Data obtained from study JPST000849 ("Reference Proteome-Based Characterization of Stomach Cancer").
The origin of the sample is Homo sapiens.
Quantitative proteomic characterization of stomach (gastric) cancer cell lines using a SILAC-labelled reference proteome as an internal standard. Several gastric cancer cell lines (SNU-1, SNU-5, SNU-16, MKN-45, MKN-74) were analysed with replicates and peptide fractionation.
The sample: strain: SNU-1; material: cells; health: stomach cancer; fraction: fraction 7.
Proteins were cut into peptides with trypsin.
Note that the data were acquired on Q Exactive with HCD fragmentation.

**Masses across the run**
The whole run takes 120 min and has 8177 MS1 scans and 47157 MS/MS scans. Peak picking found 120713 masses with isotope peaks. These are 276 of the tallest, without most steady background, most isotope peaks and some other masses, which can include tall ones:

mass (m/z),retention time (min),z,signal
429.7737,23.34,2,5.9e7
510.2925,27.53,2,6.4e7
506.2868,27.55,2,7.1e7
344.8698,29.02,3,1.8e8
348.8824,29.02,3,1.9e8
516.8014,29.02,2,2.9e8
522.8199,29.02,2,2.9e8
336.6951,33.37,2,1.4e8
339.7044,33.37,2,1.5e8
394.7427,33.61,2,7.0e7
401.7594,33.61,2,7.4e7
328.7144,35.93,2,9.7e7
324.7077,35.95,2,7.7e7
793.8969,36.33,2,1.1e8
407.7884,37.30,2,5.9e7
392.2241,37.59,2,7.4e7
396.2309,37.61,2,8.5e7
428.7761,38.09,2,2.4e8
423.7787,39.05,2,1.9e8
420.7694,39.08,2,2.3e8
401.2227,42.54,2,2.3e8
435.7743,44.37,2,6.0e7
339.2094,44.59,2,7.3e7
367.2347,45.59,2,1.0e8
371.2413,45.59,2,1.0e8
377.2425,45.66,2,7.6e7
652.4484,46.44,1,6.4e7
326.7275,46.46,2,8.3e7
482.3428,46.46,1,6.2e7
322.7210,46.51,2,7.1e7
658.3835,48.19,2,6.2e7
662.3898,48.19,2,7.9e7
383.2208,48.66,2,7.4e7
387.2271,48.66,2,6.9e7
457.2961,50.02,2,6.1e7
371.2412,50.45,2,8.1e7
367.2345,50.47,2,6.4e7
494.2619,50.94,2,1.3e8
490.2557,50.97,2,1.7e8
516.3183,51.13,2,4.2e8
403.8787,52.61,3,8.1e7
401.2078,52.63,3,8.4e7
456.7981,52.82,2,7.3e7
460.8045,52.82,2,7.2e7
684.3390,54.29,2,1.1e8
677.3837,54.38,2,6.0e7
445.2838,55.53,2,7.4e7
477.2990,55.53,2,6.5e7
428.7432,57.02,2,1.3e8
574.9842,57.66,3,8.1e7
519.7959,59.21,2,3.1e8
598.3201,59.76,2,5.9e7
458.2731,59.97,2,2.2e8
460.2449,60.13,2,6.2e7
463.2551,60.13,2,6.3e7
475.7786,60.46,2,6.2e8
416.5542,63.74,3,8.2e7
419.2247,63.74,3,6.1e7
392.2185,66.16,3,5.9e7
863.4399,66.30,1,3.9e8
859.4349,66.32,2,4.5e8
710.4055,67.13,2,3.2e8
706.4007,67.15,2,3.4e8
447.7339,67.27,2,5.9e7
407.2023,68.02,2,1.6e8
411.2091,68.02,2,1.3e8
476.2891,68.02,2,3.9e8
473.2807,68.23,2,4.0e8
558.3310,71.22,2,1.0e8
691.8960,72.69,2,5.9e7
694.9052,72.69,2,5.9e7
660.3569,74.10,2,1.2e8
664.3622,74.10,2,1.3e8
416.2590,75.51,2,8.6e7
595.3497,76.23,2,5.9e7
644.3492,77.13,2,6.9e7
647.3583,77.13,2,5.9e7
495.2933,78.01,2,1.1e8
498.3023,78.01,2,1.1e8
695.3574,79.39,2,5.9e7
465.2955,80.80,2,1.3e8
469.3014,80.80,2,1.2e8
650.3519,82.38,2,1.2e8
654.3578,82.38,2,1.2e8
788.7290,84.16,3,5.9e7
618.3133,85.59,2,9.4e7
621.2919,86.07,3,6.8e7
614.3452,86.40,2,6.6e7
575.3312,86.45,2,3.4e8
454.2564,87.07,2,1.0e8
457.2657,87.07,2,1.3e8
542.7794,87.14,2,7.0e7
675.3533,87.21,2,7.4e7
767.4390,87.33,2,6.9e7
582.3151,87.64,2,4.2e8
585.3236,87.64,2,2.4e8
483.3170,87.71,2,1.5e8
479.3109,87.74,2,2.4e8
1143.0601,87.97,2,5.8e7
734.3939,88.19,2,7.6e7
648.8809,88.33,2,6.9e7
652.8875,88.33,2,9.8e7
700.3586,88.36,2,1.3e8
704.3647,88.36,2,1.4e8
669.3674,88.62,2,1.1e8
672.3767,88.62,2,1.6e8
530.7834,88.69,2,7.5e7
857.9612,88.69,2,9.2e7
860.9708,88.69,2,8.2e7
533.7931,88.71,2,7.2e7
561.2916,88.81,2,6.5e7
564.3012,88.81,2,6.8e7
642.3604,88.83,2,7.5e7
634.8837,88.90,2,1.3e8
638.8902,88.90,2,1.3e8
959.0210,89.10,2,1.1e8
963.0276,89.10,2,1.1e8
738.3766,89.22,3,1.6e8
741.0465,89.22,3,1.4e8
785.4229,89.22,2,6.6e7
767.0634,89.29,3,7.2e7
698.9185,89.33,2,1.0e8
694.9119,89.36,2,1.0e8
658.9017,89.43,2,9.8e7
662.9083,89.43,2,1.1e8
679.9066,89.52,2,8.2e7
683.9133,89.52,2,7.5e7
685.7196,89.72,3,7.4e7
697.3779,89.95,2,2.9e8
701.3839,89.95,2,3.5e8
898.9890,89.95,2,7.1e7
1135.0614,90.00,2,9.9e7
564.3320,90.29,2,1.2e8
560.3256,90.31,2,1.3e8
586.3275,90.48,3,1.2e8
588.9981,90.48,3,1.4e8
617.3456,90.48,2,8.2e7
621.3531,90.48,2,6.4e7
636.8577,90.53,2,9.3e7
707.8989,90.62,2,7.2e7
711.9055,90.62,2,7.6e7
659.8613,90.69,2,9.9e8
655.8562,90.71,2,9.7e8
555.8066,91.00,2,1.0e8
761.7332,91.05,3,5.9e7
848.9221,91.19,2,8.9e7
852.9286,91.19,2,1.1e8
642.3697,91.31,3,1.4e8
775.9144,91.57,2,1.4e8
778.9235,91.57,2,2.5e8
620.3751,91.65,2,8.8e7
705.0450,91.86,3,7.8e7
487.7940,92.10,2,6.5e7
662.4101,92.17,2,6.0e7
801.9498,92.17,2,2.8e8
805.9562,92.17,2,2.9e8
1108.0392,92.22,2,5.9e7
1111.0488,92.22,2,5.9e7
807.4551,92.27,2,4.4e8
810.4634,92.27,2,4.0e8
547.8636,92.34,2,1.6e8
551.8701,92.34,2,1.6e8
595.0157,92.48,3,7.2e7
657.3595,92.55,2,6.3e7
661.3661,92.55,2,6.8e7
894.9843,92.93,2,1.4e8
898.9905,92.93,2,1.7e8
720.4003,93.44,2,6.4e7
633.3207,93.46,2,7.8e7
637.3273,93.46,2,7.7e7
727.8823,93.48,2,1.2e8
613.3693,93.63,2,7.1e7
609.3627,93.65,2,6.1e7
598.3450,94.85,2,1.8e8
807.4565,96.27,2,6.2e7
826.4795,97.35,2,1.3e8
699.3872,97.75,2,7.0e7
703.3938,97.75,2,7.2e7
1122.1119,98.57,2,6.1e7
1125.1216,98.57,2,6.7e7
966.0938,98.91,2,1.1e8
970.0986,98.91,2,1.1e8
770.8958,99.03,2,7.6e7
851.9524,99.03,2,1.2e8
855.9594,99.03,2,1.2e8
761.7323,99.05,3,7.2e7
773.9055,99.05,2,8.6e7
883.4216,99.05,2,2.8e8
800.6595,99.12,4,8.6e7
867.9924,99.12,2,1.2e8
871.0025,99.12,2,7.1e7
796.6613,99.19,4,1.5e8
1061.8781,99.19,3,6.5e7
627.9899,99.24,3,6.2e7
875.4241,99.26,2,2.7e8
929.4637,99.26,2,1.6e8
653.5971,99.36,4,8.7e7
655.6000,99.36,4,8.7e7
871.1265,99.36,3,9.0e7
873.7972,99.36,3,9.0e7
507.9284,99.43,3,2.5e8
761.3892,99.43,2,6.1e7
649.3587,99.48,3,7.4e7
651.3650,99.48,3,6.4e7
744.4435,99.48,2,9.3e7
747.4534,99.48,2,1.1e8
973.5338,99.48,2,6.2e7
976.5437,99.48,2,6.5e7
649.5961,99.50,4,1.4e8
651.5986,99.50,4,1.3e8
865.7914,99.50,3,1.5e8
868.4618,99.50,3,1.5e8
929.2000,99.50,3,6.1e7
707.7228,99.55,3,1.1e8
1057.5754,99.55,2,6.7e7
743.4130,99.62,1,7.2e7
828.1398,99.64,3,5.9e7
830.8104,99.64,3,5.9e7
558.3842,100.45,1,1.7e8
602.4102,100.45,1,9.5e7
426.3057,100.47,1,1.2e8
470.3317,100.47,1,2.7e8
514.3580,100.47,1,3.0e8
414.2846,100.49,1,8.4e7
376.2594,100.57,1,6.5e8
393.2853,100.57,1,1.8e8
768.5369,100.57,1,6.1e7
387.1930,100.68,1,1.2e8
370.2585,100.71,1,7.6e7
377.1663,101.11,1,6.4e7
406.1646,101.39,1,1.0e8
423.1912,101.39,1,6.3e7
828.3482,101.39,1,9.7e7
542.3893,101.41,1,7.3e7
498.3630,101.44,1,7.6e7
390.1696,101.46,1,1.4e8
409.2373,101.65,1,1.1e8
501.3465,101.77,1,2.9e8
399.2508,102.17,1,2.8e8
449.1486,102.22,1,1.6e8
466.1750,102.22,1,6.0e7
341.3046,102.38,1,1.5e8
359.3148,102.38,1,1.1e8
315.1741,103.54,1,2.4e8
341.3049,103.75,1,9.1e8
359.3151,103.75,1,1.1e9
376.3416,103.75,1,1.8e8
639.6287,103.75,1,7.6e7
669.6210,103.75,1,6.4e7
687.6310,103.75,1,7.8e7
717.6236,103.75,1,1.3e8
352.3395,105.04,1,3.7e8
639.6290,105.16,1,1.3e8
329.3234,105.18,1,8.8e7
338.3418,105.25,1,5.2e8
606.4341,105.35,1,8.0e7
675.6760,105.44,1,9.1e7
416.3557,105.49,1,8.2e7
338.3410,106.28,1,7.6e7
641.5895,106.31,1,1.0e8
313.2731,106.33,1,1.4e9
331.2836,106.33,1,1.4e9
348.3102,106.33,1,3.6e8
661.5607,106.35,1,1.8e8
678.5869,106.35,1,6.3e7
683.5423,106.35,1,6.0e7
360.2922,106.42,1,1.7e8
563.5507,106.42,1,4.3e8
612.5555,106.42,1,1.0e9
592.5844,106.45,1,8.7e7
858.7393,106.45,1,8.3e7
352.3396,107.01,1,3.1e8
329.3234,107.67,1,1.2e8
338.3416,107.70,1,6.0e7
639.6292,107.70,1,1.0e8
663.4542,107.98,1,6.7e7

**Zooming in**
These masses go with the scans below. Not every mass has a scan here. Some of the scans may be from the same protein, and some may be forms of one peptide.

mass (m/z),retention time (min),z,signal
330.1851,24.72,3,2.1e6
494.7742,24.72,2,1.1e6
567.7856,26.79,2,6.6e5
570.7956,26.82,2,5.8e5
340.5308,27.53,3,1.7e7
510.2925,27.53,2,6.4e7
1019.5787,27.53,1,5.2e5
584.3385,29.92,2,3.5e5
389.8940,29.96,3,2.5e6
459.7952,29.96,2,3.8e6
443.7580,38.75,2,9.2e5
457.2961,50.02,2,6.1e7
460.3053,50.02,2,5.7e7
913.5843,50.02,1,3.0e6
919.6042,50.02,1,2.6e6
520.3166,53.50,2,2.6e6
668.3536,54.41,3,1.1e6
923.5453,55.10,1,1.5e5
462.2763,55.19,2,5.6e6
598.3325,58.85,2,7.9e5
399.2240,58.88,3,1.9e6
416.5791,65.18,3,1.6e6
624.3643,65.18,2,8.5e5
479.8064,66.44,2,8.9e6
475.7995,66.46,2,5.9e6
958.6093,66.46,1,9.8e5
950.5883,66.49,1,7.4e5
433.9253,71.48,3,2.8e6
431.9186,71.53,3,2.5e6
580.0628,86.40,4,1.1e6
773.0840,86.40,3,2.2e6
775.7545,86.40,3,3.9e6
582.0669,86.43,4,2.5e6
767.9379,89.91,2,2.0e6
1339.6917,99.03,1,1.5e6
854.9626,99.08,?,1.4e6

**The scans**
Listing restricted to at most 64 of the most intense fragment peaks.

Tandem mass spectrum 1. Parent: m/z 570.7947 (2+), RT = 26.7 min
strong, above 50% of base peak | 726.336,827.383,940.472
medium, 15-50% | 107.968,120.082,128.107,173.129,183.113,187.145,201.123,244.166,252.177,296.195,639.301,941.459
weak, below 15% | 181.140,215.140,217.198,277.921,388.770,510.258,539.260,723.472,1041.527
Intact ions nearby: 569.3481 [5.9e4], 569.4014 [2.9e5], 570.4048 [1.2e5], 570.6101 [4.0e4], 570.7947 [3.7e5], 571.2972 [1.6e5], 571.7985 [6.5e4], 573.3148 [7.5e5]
Annotated peaks:
a2+: 173.129
y1+: 181.140
b2-H2O+: 183.113
internal TL-CO: 187.145
b2+: 201.123
internal TL: 215.140
y2+: 252.177
b3-H2O+: 296.195
y4+: 510.258
y5+: 639.301
y6+: 726.336
y7+: 827.383
y8+: 940.472
y9+: 1041.527
Match: VTLTSEEEAR(+6), 99%

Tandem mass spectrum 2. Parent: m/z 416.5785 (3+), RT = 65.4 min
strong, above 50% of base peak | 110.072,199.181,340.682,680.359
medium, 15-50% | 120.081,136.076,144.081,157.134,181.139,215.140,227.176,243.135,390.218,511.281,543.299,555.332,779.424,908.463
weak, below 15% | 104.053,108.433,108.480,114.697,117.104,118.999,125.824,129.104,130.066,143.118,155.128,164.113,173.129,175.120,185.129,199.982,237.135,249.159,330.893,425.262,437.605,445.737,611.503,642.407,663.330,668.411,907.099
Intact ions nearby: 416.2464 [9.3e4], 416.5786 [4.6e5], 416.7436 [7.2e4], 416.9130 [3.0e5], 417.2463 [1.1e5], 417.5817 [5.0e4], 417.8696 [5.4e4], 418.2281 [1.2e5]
Annotated peaks:
imm H: 110.072
imm F: 120.081
y1-NH3+: 164.113
y1+: 181.139
a2+: 199.181
internal LE-CO: 215.140
b2+: 227.176
internal VH: 237.135
internal LE: 243.135
y5++: 340.682
y6++: 390.218
y7-H2O++: 445.737
y8++: 511.281
y4+: 543.299
y5-NH3+: 663.330
y5+: 680.359
y6+: 779.424
y7+: 908.463
Match: LILEVHQFSR(+6), 99%

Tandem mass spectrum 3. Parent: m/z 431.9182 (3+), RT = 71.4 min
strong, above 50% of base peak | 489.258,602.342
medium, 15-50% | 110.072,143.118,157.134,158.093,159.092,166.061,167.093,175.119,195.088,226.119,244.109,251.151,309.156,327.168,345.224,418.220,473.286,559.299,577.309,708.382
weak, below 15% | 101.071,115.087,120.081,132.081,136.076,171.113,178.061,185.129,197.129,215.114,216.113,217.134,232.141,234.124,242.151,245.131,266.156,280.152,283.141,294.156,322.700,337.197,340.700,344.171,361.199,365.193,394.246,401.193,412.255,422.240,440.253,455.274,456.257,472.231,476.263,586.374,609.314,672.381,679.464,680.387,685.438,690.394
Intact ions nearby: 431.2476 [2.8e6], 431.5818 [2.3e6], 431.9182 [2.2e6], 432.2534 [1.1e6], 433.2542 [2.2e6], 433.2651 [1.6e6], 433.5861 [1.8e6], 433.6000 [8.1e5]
Annotated peaks:
imm Q: 101.071
imm H: 110.072
imm F: 120.081
a2+: 143.118
y1-NH3+: 158.093
b2+: 171.113
y1+: 175.119
y2-NH3+: 215.114
y2+: 232.141
internal VGH: 294.156
a4+: 337.197
y3+: 345.224
b4+: 365.193
internal IQLG: 412.255
y4-H2O+: 455.274
y4-NH3+: 456.257
y4+: 473.286
y5+: 586.374
b6+: 609.314
a7+: 680.387
y6+: 685.438
b7+: 708.382
Match: AVGHPFVIQLGR, 99%
Looks chimeric with: IHPQTIIAGWR, charge 3, m/z 431.25; its peaks: b2+ 251.151, y2+ 361.199, y3+ 418.220, b4+ 476.263, y4+ 489.258, b5+ 577.309, y5+ 602.342, b6+ 690.394

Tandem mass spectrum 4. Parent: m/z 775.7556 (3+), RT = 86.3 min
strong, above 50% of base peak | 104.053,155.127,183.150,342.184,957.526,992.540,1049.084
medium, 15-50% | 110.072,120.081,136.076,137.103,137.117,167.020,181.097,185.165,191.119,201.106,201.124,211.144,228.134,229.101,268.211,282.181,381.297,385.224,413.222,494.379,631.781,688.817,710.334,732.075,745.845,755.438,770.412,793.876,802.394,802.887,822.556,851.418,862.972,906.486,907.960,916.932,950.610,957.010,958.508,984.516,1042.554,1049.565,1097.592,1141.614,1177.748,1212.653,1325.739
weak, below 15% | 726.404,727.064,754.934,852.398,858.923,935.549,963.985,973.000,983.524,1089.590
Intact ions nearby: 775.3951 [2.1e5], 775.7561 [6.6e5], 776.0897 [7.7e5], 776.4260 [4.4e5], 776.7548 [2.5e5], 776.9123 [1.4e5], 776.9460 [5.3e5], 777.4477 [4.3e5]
Annotated peaks:
imm M: 104.053
imm H: 110.072
y1-H2O+: 137.117
y1+: 155.127
internal PL-CO: 183.150
a2+: 201.106
internal TV: 201.124
internal PL: 211.144
internal NL: 228.134
b2+: 229.101
y2+: 268.211
internal PLA: 282.181
b3+: 342.184
y3+: 381.297
a4+: 385.224
b4+: 413.222
y4+: 494.379
b12++: 631.781
y20+++: 732.075
y13++: 754.934
y13++ isotope: 755.438
b15-H2O++: 793.876
b15++: 802.887
y7+: 822.556
b16++: 852.398
y15++: 862.972
y16++: 906.486
y8+: 950.610
y17++: 957.010
b18-H2O++: 963.985
b18++: 973.000
y18-H2O++: 983.524
y18++: 992.540
y19++: 1049.084
y20++: 1097.592
y10+: 1177.748
Match: MPLATSTDHGHNLQTVQLLIK(+8), 99%

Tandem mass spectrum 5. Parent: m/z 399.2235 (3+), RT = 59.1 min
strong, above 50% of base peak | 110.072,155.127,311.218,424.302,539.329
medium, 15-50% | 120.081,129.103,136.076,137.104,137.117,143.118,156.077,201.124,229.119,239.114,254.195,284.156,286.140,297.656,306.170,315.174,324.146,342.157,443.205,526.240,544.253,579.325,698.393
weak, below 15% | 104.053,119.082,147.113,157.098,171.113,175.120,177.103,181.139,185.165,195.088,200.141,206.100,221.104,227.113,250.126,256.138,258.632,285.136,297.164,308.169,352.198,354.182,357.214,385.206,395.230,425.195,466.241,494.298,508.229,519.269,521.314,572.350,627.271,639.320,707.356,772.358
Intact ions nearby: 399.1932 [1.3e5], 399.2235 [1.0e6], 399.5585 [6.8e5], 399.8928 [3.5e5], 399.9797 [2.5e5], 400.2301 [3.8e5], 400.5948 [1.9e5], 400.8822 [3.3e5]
Annotated peaks:
imm H: 110.072
imm F: 120.081
internal GV-CO: 129.103
y1-H2O+: 137.117
internal IG-CO: 143.118
y1+: 155.127
internal GV: 157.098
internal IG: 171.113
a2+: 177.103
internal ID-CO: 201.124
internal HT-H2O: 221.104
internal ID: 229.119
internal HT: 239.114
y2+: 254.195
internal FH: 285.136
internal DIG: 286.140
y3+: 311.218
b3-H2O+: 324.146
b3+: 342.157
internal DIGV: 385.206
y4+: 424.302
b4-H2O+: 425.195
b4+: 443.205
y5-H2O+: 521.314
b5-H2O+: 526.240
y5+: 539.329
b5+: 544.253
b6-H2O+: 639.320
b7+: 772.358
Match: GFHTTIDIGVK(+8), 99%

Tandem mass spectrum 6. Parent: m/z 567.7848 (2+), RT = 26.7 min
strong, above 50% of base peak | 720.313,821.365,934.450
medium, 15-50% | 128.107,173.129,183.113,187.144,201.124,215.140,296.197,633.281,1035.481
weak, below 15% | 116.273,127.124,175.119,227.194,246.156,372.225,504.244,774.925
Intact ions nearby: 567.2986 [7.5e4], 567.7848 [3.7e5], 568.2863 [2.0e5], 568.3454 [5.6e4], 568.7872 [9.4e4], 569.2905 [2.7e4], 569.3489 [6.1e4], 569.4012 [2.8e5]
Relative to scan 1, this peptide measures about 6.02 Da lighter. Shared peaks include scan 1's b2+. Moved by the same mass: scan 1's y1+ to 175.119, y2+ to 246.156, y4+ to 504.244, y5+ to 633.281, y6+ to 720.313.
Annotated peaks:
a2+: 173.129
y1+: 175.119
b2-H2O+: 183.113
internal TL-CO: 187.144
b2+: 201.124
internal TL: 215.140
y2+: 246.156
b3-H2O+: 296.197
y4+: 504.244
y5+: 633.281
y6+: 720.313
y7+: 821.365
y8+: 934.450
y9+: 1035.481
Match: VTLTSEEEAR, 99%

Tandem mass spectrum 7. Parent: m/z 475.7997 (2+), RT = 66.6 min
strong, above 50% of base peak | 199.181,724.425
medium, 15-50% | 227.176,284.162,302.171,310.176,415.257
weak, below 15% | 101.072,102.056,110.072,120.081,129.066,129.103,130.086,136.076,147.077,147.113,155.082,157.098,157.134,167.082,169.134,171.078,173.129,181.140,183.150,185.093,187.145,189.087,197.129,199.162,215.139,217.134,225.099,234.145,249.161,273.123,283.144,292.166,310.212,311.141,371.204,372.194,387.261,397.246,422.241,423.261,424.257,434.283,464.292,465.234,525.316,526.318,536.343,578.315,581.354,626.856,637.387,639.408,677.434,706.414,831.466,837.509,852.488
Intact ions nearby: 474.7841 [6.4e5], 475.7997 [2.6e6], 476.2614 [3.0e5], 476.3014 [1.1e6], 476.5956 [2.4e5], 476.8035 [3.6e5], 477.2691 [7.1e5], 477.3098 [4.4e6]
Annotated peaks:
y1-H2O+: 129.103
y1-NH3+: 130.086
imm Y: 136.076
y1+: 147.113
internal ST-H2O: 171.078
internal TL-CO: 187.145
internal ST: 189.087
internal TL-H2O: 197.129
a2+: 199.181
internal TL: 215.139
b2+: 227.176
internal IST-H2O: 284.162
y2-H2O+: 292.166
internal IST: 302.171
y2+: 310.176
a4+: 387.261
b4-H2O+: 397.246
b4+: 415.257
y3+: 423.261
y4+: 536.343
y5+: 637.387
y6-H2O+: 706.414
y6+: 724.425
y7+: 837.509
Match: LISTLIYK, 99%

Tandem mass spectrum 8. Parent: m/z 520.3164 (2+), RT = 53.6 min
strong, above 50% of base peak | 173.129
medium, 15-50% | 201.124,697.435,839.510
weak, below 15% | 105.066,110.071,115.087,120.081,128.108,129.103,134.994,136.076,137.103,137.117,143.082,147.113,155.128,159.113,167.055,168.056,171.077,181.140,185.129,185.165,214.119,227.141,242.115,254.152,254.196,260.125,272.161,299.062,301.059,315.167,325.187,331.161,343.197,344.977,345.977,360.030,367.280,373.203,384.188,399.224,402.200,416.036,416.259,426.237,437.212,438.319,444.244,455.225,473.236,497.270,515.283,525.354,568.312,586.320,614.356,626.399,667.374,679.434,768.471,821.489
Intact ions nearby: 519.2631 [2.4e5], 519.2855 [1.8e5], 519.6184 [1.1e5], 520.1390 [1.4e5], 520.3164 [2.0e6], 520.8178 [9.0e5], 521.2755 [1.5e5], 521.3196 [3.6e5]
Annotated peaks:
internal AA-CO: 115.087
y1-H2O+: 137.117
internal AA: 143.082
y1+: 155.128
a2+: 173.129
internal IA: 185.129
b2+: 201.124
internal AAA: 214.119
internal ATS-H2O: 242.115
b3-H2O+: 254.152
y2+: 254.196
internal ATS: 260.125
b3+: 272.161
internal AAAT: 315.167
b4-H2O+: 325.187
internal AATS: 331.161
b4+: 343.197
y3+: 367.280
y4+: 438.319
b6-H2O+: 497.270
b6+: 515.283
y5+: 525.354
y6+: 626.399
y7+: 697.435
y8+: 768.471
y9+: 839.510
Match: SIAAATSALVK(+8), 99%

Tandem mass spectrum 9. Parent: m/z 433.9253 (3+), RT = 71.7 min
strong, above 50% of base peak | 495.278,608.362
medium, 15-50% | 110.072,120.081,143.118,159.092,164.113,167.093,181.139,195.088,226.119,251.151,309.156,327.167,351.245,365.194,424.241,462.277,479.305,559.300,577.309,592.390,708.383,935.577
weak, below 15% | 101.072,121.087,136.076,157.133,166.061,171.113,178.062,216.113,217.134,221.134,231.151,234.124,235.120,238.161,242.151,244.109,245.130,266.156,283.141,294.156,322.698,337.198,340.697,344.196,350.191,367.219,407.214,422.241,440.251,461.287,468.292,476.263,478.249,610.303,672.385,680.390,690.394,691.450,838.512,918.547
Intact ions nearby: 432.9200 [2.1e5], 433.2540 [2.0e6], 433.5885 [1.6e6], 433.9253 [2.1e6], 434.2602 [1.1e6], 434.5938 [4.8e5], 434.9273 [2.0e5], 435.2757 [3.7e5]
Relative to scan 3, the neutral mass is about 6.02 Da heavier. Recurring here: that scan's b2+, b4+ and b7+. Moved by the same mass: scan 3's y1+ to 181.139, y2+ to 238.161, y3+ to 351.245, y4+ to 479.305, y5+ to 592.390.
Annotated peaks:
imm Q: 101.072
imm H: 110.072
imm F: 120.081
a2+: 143.118
y1-NH3+: 164.113
b2+: 171.113
y1+: 181.139
y2-NH3+: 221.134
y2+: 238.161
internal VGH: 294.156
a4+: 337.198
internal PFV: 344.196
y3+: 351.245
b4+: 365.194
y4-NH3+: 462.277
y8++: 468.292
y4+: 479.305
y5+: 592.390
a7+: 680.390
y6+: 691.450
b7+: 708.383
y8-NH3+: 918.547
y8+: 935.577
Match: AVGHPFVIQLGR(+6), 99%

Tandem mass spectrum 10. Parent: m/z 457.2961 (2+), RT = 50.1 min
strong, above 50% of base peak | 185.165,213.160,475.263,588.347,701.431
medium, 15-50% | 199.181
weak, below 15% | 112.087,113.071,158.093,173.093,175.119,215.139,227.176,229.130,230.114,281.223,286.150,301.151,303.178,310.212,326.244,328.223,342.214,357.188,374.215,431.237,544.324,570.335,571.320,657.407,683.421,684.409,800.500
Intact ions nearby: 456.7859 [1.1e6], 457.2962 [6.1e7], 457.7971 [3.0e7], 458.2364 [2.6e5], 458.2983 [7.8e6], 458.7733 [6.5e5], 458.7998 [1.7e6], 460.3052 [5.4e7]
Annotated peaks:
imm R-NH3: 112.087
y1-NH3+: 158.093
internal TA: 173.093
y1+: 175.119
a2+: 185.165
internal II-CO: 199.181
b2+: 213.160
internal IT: 215.139
internal II: 227.176
y2-NH3+: 229.130
internal TAG: 230.114
y3-NH3+: 286.150
internal TAGA: 301.151
y3+: 303.178
internal IIT-H2O: 310.212
b3+: 326.244
internal IIT: 328.223
y7-H2O++: 342.214
y4-NH3+: 357.188
y4+: 374.215
y5+: 475.263
y6-H2O+: 570.335
y6-NH3+: 571.320
y6+: 588.347
y7-H2O+: 683.421
y7-NH3+: 684.409
y7+: 701.431
y8+: 800.500
Match: LVIITAGAR, 99%

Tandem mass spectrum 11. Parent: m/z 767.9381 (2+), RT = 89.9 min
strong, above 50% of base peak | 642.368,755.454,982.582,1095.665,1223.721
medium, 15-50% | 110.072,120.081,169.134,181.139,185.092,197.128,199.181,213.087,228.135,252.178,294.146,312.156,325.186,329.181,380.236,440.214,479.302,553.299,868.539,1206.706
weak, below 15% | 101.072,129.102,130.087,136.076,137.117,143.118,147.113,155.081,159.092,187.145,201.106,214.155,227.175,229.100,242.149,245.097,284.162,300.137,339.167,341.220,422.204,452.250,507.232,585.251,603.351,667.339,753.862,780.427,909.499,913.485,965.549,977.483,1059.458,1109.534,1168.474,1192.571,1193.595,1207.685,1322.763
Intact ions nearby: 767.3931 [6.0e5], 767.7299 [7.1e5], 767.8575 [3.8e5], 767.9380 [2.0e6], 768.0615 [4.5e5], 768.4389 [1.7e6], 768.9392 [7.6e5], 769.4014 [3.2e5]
Annotated peaks:
imm Q: 101.072
imm Y: 136.076
internal PV-CO: 169.134
y1+: 181.139
a2+: 185.092
internal PV: 197.128
internal LL-CO: 199.181
b2+: 213.087
internal QL-CO: 214.155
internal LL: 227.175
internal VQ: 228.135
internal QL: 242.149
y2+: 252.178
a3+: 284.162
b3-H2O+: 294.146
b3+: 312.156
internal PVQ: 325.186
internal VQL: 341.220
y3+: 380.236
b4-H2O+: 422.204
b4+: 440.214
y4+: 479.302
b5+: 553.299
y5+: 642.368
b6+: 667.339
y6+: 755.454
b7+: 780.427
y7+: 868.539
y8-NH3+: 965.549
y8+: 982.582
y9+: 1095.665
y10-NH3+: 1206.706
y10+: 1223.721
Match: DPVQLNLLYVQAR(+6), 99%

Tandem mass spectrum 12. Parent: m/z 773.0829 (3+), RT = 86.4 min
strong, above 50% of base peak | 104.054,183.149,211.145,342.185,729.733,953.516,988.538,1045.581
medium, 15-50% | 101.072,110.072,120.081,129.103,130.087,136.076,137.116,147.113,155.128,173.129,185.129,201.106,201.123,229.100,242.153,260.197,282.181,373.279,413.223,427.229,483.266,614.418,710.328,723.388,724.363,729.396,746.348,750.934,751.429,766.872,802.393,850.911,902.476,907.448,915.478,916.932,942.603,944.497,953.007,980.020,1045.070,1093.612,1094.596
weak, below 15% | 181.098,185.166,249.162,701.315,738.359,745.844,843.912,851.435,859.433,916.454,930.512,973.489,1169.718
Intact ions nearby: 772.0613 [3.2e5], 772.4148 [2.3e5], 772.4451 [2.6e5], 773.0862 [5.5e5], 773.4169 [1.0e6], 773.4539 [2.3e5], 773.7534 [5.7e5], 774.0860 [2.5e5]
Against scan 4, this peptide measures about 8.02 Da lighter. Recurring here: that scan's b2+, b3+ and b4+. Shifted by that mass: that scan's y1+ to 147.113, y2+ to 260.197, y3+ to 373.279, y8+ to 942.603, y10+ to 1169.718.
Annotated peaks:
imm Q: 101.072
imm M: 104.054
imm H: 110.072
y1-H2O+: 129.103
y1-NH3+: 130.087
y1+: 147.113
internal TV-CO: 173.129
internal PL-CO: 183.149
internal LA: 185.129
a2+: 201.106
internal TV: 201.123
internal PL: 211.145
b2+: 229.100
y2+: 260.197
internal PLA: 282.181
b3+: 342.185
y3+: 373.279
b4+: 413.223
y5+: 614.418
y13++: 750.934
y13++ isotope: 751.429
b16-NH3++: 843.912
y16++: 902.476
b17-H2O++: 907.448
b17++: 916.454
y8+: 942.603
y17-NH3++: 944.497
y17++: 953.007
y17++ isotope: 953.516
y18-NH3++: 980.020
y18++: 988.538
y19++: 1045.070
y19++ isotope: 1045.581
y20++: 1093.612
y10+: 1169.718
Match: MPLATSTDHGHNLQTVQLLIK, 99%

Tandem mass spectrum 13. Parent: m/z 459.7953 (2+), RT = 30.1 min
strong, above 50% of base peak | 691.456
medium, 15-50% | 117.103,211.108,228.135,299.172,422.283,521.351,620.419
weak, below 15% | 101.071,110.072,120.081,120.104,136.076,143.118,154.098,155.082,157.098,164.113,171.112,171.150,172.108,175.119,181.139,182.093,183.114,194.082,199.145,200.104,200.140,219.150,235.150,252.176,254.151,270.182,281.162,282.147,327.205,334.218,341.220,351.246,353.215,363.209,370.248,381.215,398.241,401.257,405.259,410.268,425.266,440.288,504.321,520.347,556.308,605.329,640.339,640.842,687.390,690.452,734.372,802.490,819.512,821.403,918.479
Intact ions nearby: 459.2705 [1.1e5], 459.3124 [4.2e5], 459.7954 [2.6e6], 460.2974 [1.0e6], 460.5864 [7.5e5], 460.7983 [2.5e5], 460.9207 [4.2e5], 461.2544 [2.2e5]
Annotated peaks:
imm Q: 101.071
internal AV-CO: 143.118
y1-NH3+: 164.113
internal AV: 171.112
internal VV-CO: 171.150
internal QA-CO: 172.108
y1+: 181.139
internal VV: 199.145
internal QA: 200.104
a2+: 200.140
b2-NH3+: 211.108
b2+: 228.135
y2-NH3+: 235.150
y2+: 252.176
internal AVV: 270.182
b3-H2O+: 281.162
b3-NH3+: 282.147
b3+: 299.172
y3-NH3+: 334.218
internal AVVA: 341.220
y3+: 351.246
a4+: 370.248
b4-NH3+: 381.215
b4+: 398.241
y4-NH3+: 405.259
y4+: 422.283
y5-NH3+: 504.321
y5+: 521.351
y6+: 620.419
y7+: 691.456
y8-NH3+: 802.490
y8+: 819.512
Match: VQAVVAVAR(+6), 99%

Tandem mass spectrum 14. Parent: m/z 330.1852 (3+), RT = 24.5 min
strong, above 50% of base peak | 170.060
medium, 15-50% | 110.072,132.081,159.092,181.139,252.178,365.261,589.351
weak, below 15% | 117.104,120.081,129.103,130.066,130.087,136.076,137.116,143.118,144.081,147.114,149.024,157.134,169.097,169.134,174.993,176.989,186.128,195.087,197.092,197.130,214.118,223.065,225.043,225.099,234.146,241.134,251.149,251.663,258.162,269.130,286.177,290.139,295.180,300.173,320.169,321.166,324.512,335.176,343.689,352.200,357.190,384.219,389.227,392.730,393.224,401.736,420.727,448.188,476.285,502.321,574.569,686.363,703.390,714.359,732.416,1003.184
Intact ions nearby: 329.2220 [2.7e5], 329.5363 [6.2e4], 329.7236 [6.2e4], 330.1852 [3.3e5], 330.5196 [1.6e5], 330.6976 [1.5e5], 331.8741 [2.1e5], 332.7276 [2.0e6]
Annotated peaks:
imm H: 110.072
imm W: 159.092
y1+: 181.139
internal VN: 214.118
internal SH: 225.099
internal HL: 251.149
y4++: 251.663
y2+: 252.178
a2+: 258.162
y5-H2O++: 286.177
y5++: 295.180
precursor-NH3+++: 324.512
y6-NH3++: 343.689
y6++: 352.200
y3+: 365.261
y7-H2O++: 392.730
y7-NH3++: 393.224
y7++: 401.736
y4+: 502.321
y5+: 589.351
y6-NH3+: 686.363
y6+: 703.390
Match: WVNSHLAR(+6), 99%

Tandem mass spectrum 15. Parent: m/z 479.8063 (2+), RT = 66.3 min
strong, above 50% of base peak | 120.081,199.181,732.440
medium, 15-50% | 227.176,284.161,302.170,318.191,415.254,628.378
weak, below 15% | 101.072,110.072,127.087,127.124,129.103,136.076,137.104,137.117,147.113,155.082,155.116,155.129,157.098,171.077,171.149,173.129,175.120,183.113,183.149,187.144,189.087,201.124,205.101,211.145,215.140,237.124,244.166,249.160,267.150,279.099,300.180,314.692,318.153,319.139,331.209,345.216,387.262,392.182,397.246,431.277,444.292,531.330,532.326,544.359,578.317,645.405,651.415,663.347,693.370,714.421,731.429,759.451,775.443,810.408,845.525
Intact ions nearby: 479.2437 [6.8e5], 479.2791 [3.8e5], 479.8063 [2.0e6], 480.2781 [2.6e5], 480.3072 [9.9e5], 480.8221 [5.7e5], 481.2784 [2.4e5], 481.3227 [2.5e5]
Against scan 7, this peptide measures about 8.01 Da heavier. The peaks in common include that scan's b2+ and b4+. Shifted by that mass: that scan's y1+ to 155.129, y2+ to 318.191, y3+ to 431.277, y4+ to 544.359, y5+ to 645.405.
Annotated peaks:
imm Y: 136.076
y1-H2O+: 137.117
y1+: 155.129
internal ST-H2O: 171.077
internal IS-CO: 173.129
internal IS-H2O: 183.113
internal TL-CO: 187.144
internal ST: 189.087
a2+: 199.181
internal IS: 201.124
internal TL: 215.140
b2+: 227.176
internal IST-H2O: 284.161
y2-H2O+: 300.180
internal IST: 302.170
y5-NH3++: 314.692
y2+: 318.191
a4+: 387.262
b4-H2O+: 397.246
b4+: 415.254
y3+: 431.277
y4+: 544.359
y5-NH3+: 628.378
y5+: 645.405
y6-H2O+: 714.421
y6+: 732.440
y7+: 845.525
Match: LISTLIYK(+8), 99%

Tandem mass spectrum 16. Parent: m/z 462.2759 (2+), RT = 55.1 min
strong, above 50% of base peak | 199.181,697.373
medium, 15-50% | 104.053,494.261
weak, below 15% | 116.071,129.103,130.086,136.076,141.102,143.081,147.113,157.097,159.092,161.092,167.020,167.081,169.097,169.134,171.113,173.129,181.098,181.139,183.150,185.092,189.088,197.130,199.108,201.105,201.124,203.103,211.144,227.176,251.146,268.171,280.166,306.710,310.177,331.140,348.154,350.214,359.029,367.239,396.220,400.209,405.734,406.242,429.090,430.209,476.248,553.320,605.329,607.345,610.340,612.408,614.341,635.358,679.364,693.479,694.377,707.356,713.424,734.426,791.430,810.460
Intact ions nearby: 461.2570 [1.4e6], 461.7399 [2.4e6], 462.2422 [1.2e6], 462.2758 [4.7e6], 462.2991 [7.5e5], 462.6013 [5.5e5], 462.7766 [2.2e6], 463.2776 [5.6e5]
Annotated peaks:
imm W: 159.092
internal IS-CO: 173.129
y1+: 181.139
a2+: 199.181
internal IS: 201.124
b2+: 227.176
y2-NH3+: 251.146
y2+: 268.171
internal SGW: 331.140
y3-NH3+: 350.214
y3+: 367.239
y7++: 405.734
internal SGWV: 430.209
y4+: 553.320
y5+: 610.340
y6-H2O+: 679.364
y6+: 697.373
y7+: 810.460
Match: LISGWVSR(+6), 99%

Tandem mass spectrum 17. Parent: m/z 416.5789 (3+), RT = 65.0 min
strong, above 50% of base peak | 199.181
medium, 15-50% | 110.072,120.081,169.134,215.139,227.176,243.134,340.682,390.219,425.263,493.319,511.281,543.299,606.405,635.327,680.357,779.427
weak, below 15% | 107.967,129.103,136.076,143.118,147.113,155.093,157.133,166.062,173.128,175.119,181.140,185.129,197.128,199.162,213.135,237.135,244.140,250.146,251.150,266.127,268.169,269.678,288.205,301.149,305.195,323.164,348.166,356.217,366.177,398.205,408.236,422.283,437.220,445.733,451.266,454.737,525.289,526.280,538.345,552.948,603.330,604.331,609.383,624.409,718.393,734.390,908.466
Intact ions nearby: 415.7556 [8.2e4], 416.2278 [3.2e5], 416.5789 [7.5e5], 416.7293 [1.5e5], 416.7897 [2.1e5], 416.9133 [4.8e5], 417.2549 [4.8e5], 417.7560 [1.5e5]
The same precursor as scan 2 and at about the same time. The peaks in common include that scan's y1+, y4+, y5+, y5++, y6+, y6++, y7+ and y8++.
Annotated peaks:
imm H: 110.072
imm F: 120.081
y1+: 181.140
a2+: 199.181
internal LE-CO: 215.139
b2+: 227.176
internal VH: 237.135
internal LE: 243.134
internal LE isotope: 244.140
internal HQ: 266.127
y2+: 268.169
y5++: 340.682
internal EVH-H2O: 348.166
internal ILE: 356.217
internal EVH: 366.177
y6++: 390.219
y7-H2O++: 445.733
y7++: 454.737
y8++: 511.281
y4-H2O+: 525.289
y4-NH3+: 526.280
y4+: 543.299
y5+: 680.357
y6+: 779.427
y7+: 908.466
Match: LILEVHQFSR(+6), 99%

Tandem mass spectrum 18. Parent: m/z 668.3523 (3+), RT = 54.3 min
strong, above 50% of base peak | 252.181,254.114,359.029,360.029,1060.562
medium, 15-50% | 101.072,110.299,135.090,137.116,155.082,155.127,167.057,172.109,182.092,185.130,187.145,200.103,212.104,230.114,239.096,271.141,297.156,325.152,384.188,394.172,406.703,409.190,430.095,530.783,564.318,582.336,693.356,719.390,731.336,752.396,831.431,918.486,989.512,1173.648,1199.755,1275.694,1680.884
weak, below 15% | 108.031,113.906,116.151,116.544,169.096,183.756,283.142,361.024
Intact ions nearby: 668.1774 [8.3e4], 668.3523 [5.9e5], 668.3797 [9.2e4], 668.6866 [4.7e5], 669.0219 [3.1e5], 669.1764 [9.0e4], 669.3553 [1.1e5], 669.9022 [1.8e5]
Annotated peaks:
a1+: 101.072
y1-H2O+: 137.116
y1+: 155.127
a2+: 172.109
b2-H2O+: 182.092
internal IA: 185.130
b2+: 200.103
internal TQ-H2O: 212.104
internal TQ: 230.114
y2+: 252.181
b3-NH3+: 254.114
b3+: 271.141
b4-NH3+: 325.152
y11++: 530.783
y6-H2O+: 564.318
y6+: 582.336
y14-NH3++: 693.356
y7+: 719.390
y15++: 752.396
y17++: 831.431
y9+: 918.486
y10+: 989.512
y11+: 1060.562
y12+: 1173.648
Match: QAAASATQTIAAAQHAASTPK(+8), 99%

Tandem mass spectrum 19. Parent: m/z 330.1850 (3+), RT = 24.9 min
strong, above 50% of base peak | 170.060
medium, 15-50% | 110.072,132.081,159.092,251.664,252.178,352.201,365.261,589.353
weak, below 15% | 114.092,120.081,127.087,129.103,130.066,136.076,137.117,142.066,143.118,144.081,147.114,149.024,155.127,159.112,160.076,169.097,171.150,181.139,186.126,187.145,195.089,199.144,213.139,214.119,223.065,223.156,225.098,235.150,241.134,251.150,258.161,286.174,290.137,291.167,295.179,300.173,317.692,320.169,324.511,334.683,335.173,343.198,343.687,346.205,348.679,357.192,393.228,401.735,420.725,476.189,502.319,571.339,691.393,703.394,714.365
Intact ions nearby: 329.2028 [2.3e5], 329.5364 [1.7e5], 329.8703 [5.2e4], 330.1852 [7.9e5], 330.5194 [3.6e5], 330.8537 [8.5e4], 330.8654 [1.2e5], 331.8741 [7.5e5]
The same precursor as scan 14 and at about the same time. The peaks in common include that scan's y3+, y4+, y4++, y5+, y5++, y6+, y6++ and y7++.
Annotated peaks:
imm H: 110.072
imm W: 159.092
y1+: 181.139
internal VN: 214.119
internal HL-CO: 223.156
internal SH: 225.098
y2-NH3+: 235.150
internal HL: 251.150
y4++: 251.664
y2+: 252.178
a2+: 258.161
y5-H2O++: 286.174
y5++: 295.179
precursor-NH3+++: 324.511
y6-H2O++: 343.198
y6-NH3++: 343.687
y6++: 352.201
y3+: 365.261
y7++: 401.735
y4+: 502.319
y5-H2O+: 571.339
y5+: 589.353
y6+: 703.394
Match: WVNSHLAR(+6), 99%

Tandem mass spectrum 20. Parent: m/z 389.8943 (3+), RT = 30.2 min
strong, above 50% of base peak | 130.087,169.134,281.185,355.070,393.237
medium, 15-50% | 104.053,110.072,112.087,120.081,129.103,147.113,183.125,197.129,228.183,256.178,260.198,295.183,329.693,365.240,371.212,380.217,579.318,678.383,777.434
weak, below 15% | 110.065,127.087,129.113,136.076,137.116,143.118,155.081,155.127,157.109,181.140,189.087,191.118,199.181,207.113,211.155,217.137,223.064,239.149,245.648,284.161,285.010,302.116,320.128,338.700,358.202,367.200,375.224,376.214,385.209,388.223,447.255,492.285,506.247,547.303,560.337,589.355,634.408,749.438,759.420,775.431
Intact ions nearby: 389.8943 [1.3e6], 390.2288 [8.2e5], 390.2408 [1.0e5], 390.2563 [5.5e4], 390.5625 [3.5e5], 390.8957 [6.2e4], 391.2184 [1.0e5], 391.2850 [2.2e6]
Annotated peaks:
imm M: 104.053
imm H: 110.072
imm R-NH3: 112.087
b2-NH3++: 120.081
y1-H2O+: 129.103
a1+: 129.113
y1-NH3+: 130.087
y1+: 147.113
internal PV-CO: 169.134
internal ST: 189.087
internal PV: 197.129
a2+: 228.183
b2-NH3+: 239.149
b4++: 245.648
b2+: 256.178
y2+: 260.198
internal PVS: 284.161
b5++: 295.183
internal STM-H2O: 302.116
internal STM: 320.128
b6-H2O++: 329.693
b6++: 338.700
a3+: 365.240
b3-H2O+: 375.224
b3-NH3+: 376.214
b7-H2O++: 380.217
internal PVST: 385.209
y7++: 388.223
b3+: 393.237
y4+: 492.285
y5+: 579.318
b5+: 589.355
y6+: 678.383
a7+: 749.438
b7-H2O+: 759.420
y7+: 775.431
b7+: 777.434
Match: RVHPVSTMIK, 99%

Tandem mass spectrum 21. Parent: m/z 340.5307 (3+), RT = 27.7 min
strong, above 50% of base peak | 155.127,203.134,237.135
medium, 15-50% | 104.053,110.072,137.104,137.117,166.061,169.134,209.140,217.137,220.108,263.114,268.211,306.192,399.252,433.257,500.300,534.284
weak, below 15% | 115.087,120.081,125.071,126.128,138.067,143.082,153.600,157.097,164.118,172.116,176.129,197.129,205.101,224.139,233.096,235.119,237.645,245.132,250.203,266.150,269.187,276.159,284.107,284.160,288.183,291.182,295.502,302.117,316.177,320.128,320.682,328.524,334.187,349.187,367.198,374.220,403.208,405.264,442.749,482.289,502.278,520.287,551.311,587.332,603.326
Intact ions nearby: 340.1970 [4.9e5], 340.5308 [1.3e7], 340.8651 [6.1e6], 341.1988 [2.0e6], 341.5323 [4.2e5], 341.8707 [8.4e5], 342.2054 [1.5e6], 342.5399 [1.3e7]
Annotated peaks:
imm M: 104.053
imm H: 110.072
y1-H2O+: 137.117
y1+: 155.127
internal PV-CO: 169.134
internal PV: 197.129
internal TM-CO: 205.101
a2+: 209.140
internal MI-CO: 217.137
internal TM: 233.096
internal HP: 235.119
b2+: 237.135
internal MI: 245.132
y2-H2O+: 250.203
internal PVS-H2O: 266.150
y2+: 268.211
internal PVS: 284.160
internal STM-H2O: 302.117
a3+: 306.192
b3-H2O+: 316.177
internal STM: 320.128
b3+: 334.187
y3+: 399.252
a4+: 405.264
b4+: 433.257
y4-H2O+: 482.289
y4+: 500.300
b5-H2O+: 502.278
b5+: 520.287
y5+: 587.332
b6-H2O+: 603.326
Match: VHPVSTMIK(+8), 99%

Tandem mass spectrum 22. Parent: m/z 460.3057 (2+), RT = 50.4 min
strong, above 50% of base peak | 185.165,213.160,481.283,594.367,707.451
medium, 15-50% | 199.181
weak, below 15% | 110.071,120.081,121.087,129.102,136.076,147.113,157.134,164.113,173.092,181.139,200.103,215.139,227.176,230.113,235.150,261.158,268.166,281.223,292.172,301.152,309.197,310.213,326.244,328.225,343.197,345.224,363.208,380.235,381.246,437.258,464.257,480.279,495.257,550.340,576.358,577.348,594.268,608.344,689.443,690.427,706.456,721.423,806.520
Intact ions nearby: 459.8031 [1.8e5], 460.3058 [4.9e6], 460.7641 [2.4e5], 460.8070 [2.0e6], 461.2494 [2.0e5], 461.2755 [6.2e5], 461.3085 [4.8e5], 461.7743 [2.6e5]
Against scan 10, the neutral mass is about 6.02 Da heavier. Recurring here: scan 10's b2+ and b3+. Moved by the same mass: scan 10's y1+ to 181.139, y3+ to 309.197, y4+ to 380.235, y5+ to 481.283, y6+ to 594.367.
Annotated peaks:
y1-NH3+: 164.113
internal TA: 173.092
y1+: 181.139
a2+: 185.165
internal II-CO: 199.181
internal AGA: 200.103
b2+: 213.160
internal IT: 215.139
internal II: 227.176
internal TAG: 230.113
y2-NH3+: 235.150
y3-NH3+: 292.172
internal TAGA: 301.152
y3+: 309.197
internal IIT-H2O: 310.213
b3+: 326.244
internal IIT: 328.225
internal ITAG: 343.197
y7-H2O++: 345.224
y4-NH3+: 363.208
y4+: 380.235
y5-NH3+: 464.257
y5+: 481.283
y6-H2O+: 576.358
y6+: 594.367
y7-H2O+: 689.443
y7-NH3+: 690.427
y7+: 707.451
y8+: 806.520
Match: LVIITAGAR(+6), 99%

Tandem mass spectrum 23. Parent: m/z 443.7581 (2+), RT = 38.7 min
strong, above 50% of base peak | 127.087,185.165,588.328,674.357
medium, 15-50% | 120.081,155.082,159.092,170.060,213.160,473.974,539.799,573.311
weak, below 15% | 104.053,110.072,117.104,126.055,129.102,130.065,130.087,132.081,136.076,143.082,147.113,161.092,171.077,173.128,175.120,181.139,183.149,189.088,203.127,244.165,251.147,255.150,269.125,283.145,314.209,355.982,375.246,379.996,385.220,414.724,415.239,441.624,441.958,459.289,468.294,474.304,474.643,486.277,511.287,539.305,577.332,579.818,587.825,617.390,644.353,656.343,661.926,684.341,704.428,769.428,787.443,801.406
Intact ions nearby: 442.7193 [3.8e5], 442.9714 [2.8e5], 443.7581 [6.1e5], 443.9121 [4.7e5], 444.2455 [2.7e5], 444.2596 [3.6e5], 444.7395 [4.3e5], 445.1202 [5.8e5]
Annotated peaks:
imm F: 120.081
y1+: 181.139
a2+: 185.165
b2+: 213.160
y2-NH3+: 251.147
b3+: 314.209
y7-H2O++: 385.220
y3+: 415.239
y4+: 486.277
y5+: 573.311
y6-H2O+: 656.343
y6+: 674.357
y7-H2O+: 769.428
y7+: 787.443
Match: VLTSAFSR(+6), 99%

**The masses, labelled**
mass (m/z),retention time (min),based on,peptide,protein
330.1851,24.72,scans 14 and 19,WVNSHLAR(+6),SPTBN1 (or a close relative)
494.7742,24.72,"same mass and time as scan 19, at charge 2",WVNSHLAR(+6),SPTBN1 (or a close relative)
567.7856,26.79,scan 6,VTLTSEEEAR,LDHA
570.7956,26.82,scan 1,VTLTSEEEAR(+6),LDHA
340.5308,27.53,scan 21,VHPVSTMIK(+8),LDHA
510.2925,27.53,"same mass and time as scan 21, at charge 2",VHPVSTMIK(+8),LDHA
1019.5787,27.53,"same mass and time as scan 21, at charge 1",VHPVSTMIK(+8),LDHA
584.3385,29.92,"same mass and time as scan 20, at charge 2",RVHPVSTMIK,LDHA
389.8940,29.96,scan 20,RVHPVSTMIK,LDHA
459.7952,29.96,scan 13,VQAVVAVAR(+6),SPTBN1
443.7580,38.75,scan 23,VLTSAFSR(+6),SCYL1
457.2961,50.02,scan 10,LVIITAGAR,LDHA (or a close relative)
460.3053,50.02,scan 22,LVIITAGAR(+6),LDHA (or a close relative)
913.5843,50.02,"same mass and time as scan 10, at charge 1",LVIITAGAR,LDHA (or a close relative)
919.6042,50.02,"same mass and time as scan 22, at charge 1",LVIITAGAR(+6),LDHA (or a close relative)
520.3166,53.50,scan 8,SIAAATSALVK(+8),TLN1 (or a close relative)
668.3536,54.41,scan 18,QAAASATQTIAAAQHAASTPK(+8),TLN1
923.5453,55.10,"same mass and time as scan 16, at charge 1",LISGWVSR(+6),XPO1
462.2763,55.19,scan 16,LISGWVSR(+6),XPO1
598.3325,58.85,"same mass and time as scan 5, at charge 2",GFHTTIDIGVK(+8),CNN3
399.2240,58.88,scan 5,GFHTTIDIGVK(+8),CNN3
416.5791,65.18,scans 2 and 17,LILEVHQFSR(+6),SPTBN1
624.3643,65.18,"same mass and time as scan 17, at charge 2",LILEVHQFSR(+6),SPTBN1
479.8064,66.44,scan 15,LISTLIYK(+8),XPO1
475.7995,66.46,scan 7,LISTLIYK,XPO1
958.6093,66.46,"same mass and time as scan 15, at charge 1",LISTLIYK(+8),XPO1
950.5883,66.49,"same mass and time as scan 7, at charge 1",LISTLIYK,XPO1
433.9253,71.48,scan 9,AVGHPFVIQLGR(+6),XPO1
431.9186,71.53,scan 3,AVGHPFVIQLGR,XPO1
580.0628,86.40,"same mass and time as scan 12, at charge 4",MPLATSTDHGHNLQTVQLLIK,SPTBN1
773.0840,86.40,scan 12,MPLATSTDHGHNLQTVQLLIK,SPTBN1
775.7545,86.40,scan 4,MPLATSTDHGHNLQTVQLLIK(+8),SPTBN1
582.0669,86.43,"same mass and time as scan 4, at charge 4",MPLATSTDHGHNLQTVQLLIK(+8),SPTBN1
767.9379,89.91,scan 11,DPVQLNLLYVQAR(+6),TLN1 (or a close relative)
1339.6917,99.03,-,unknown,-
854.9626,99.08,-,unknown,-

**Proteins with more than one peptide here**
- Scans 1, 6, 10, 20, 21 and 22: 4 peptides of L-lactate dehydrogenase A chain (LDHA, P00338). These scans cover residues 91-99, 269-278 and 306-315 of its 332 residues. 1 of the peptides could also come from a close relative.
- Scans 2, 4, 12, 13, 14, 17 and 19: 4 peptides of Spectrin beta chain, non-erythrocytic 1 (SPTBN1, Q01082). These scans cover residues 63-70, 478-486, 1505-1525 and 2015-2024 of its 2364 residues. 1 of the peptides could also come from a close relative.
- Scans 3, 7, 9, 15 and 16: 3 peptides of Exportin-1 (XPO1, O14980). These scans cover residues 246-253, 701-712 and 758-765 of its 1071 residues.
- Scans 8, 11 and 18: 3 peptides of Talin-1 (TLN1, Q9Y490). These scans cover residues 208-220, 923-943 and 2351-2361 of its 2541 residues. 2 of the peptides could also come from a close relative.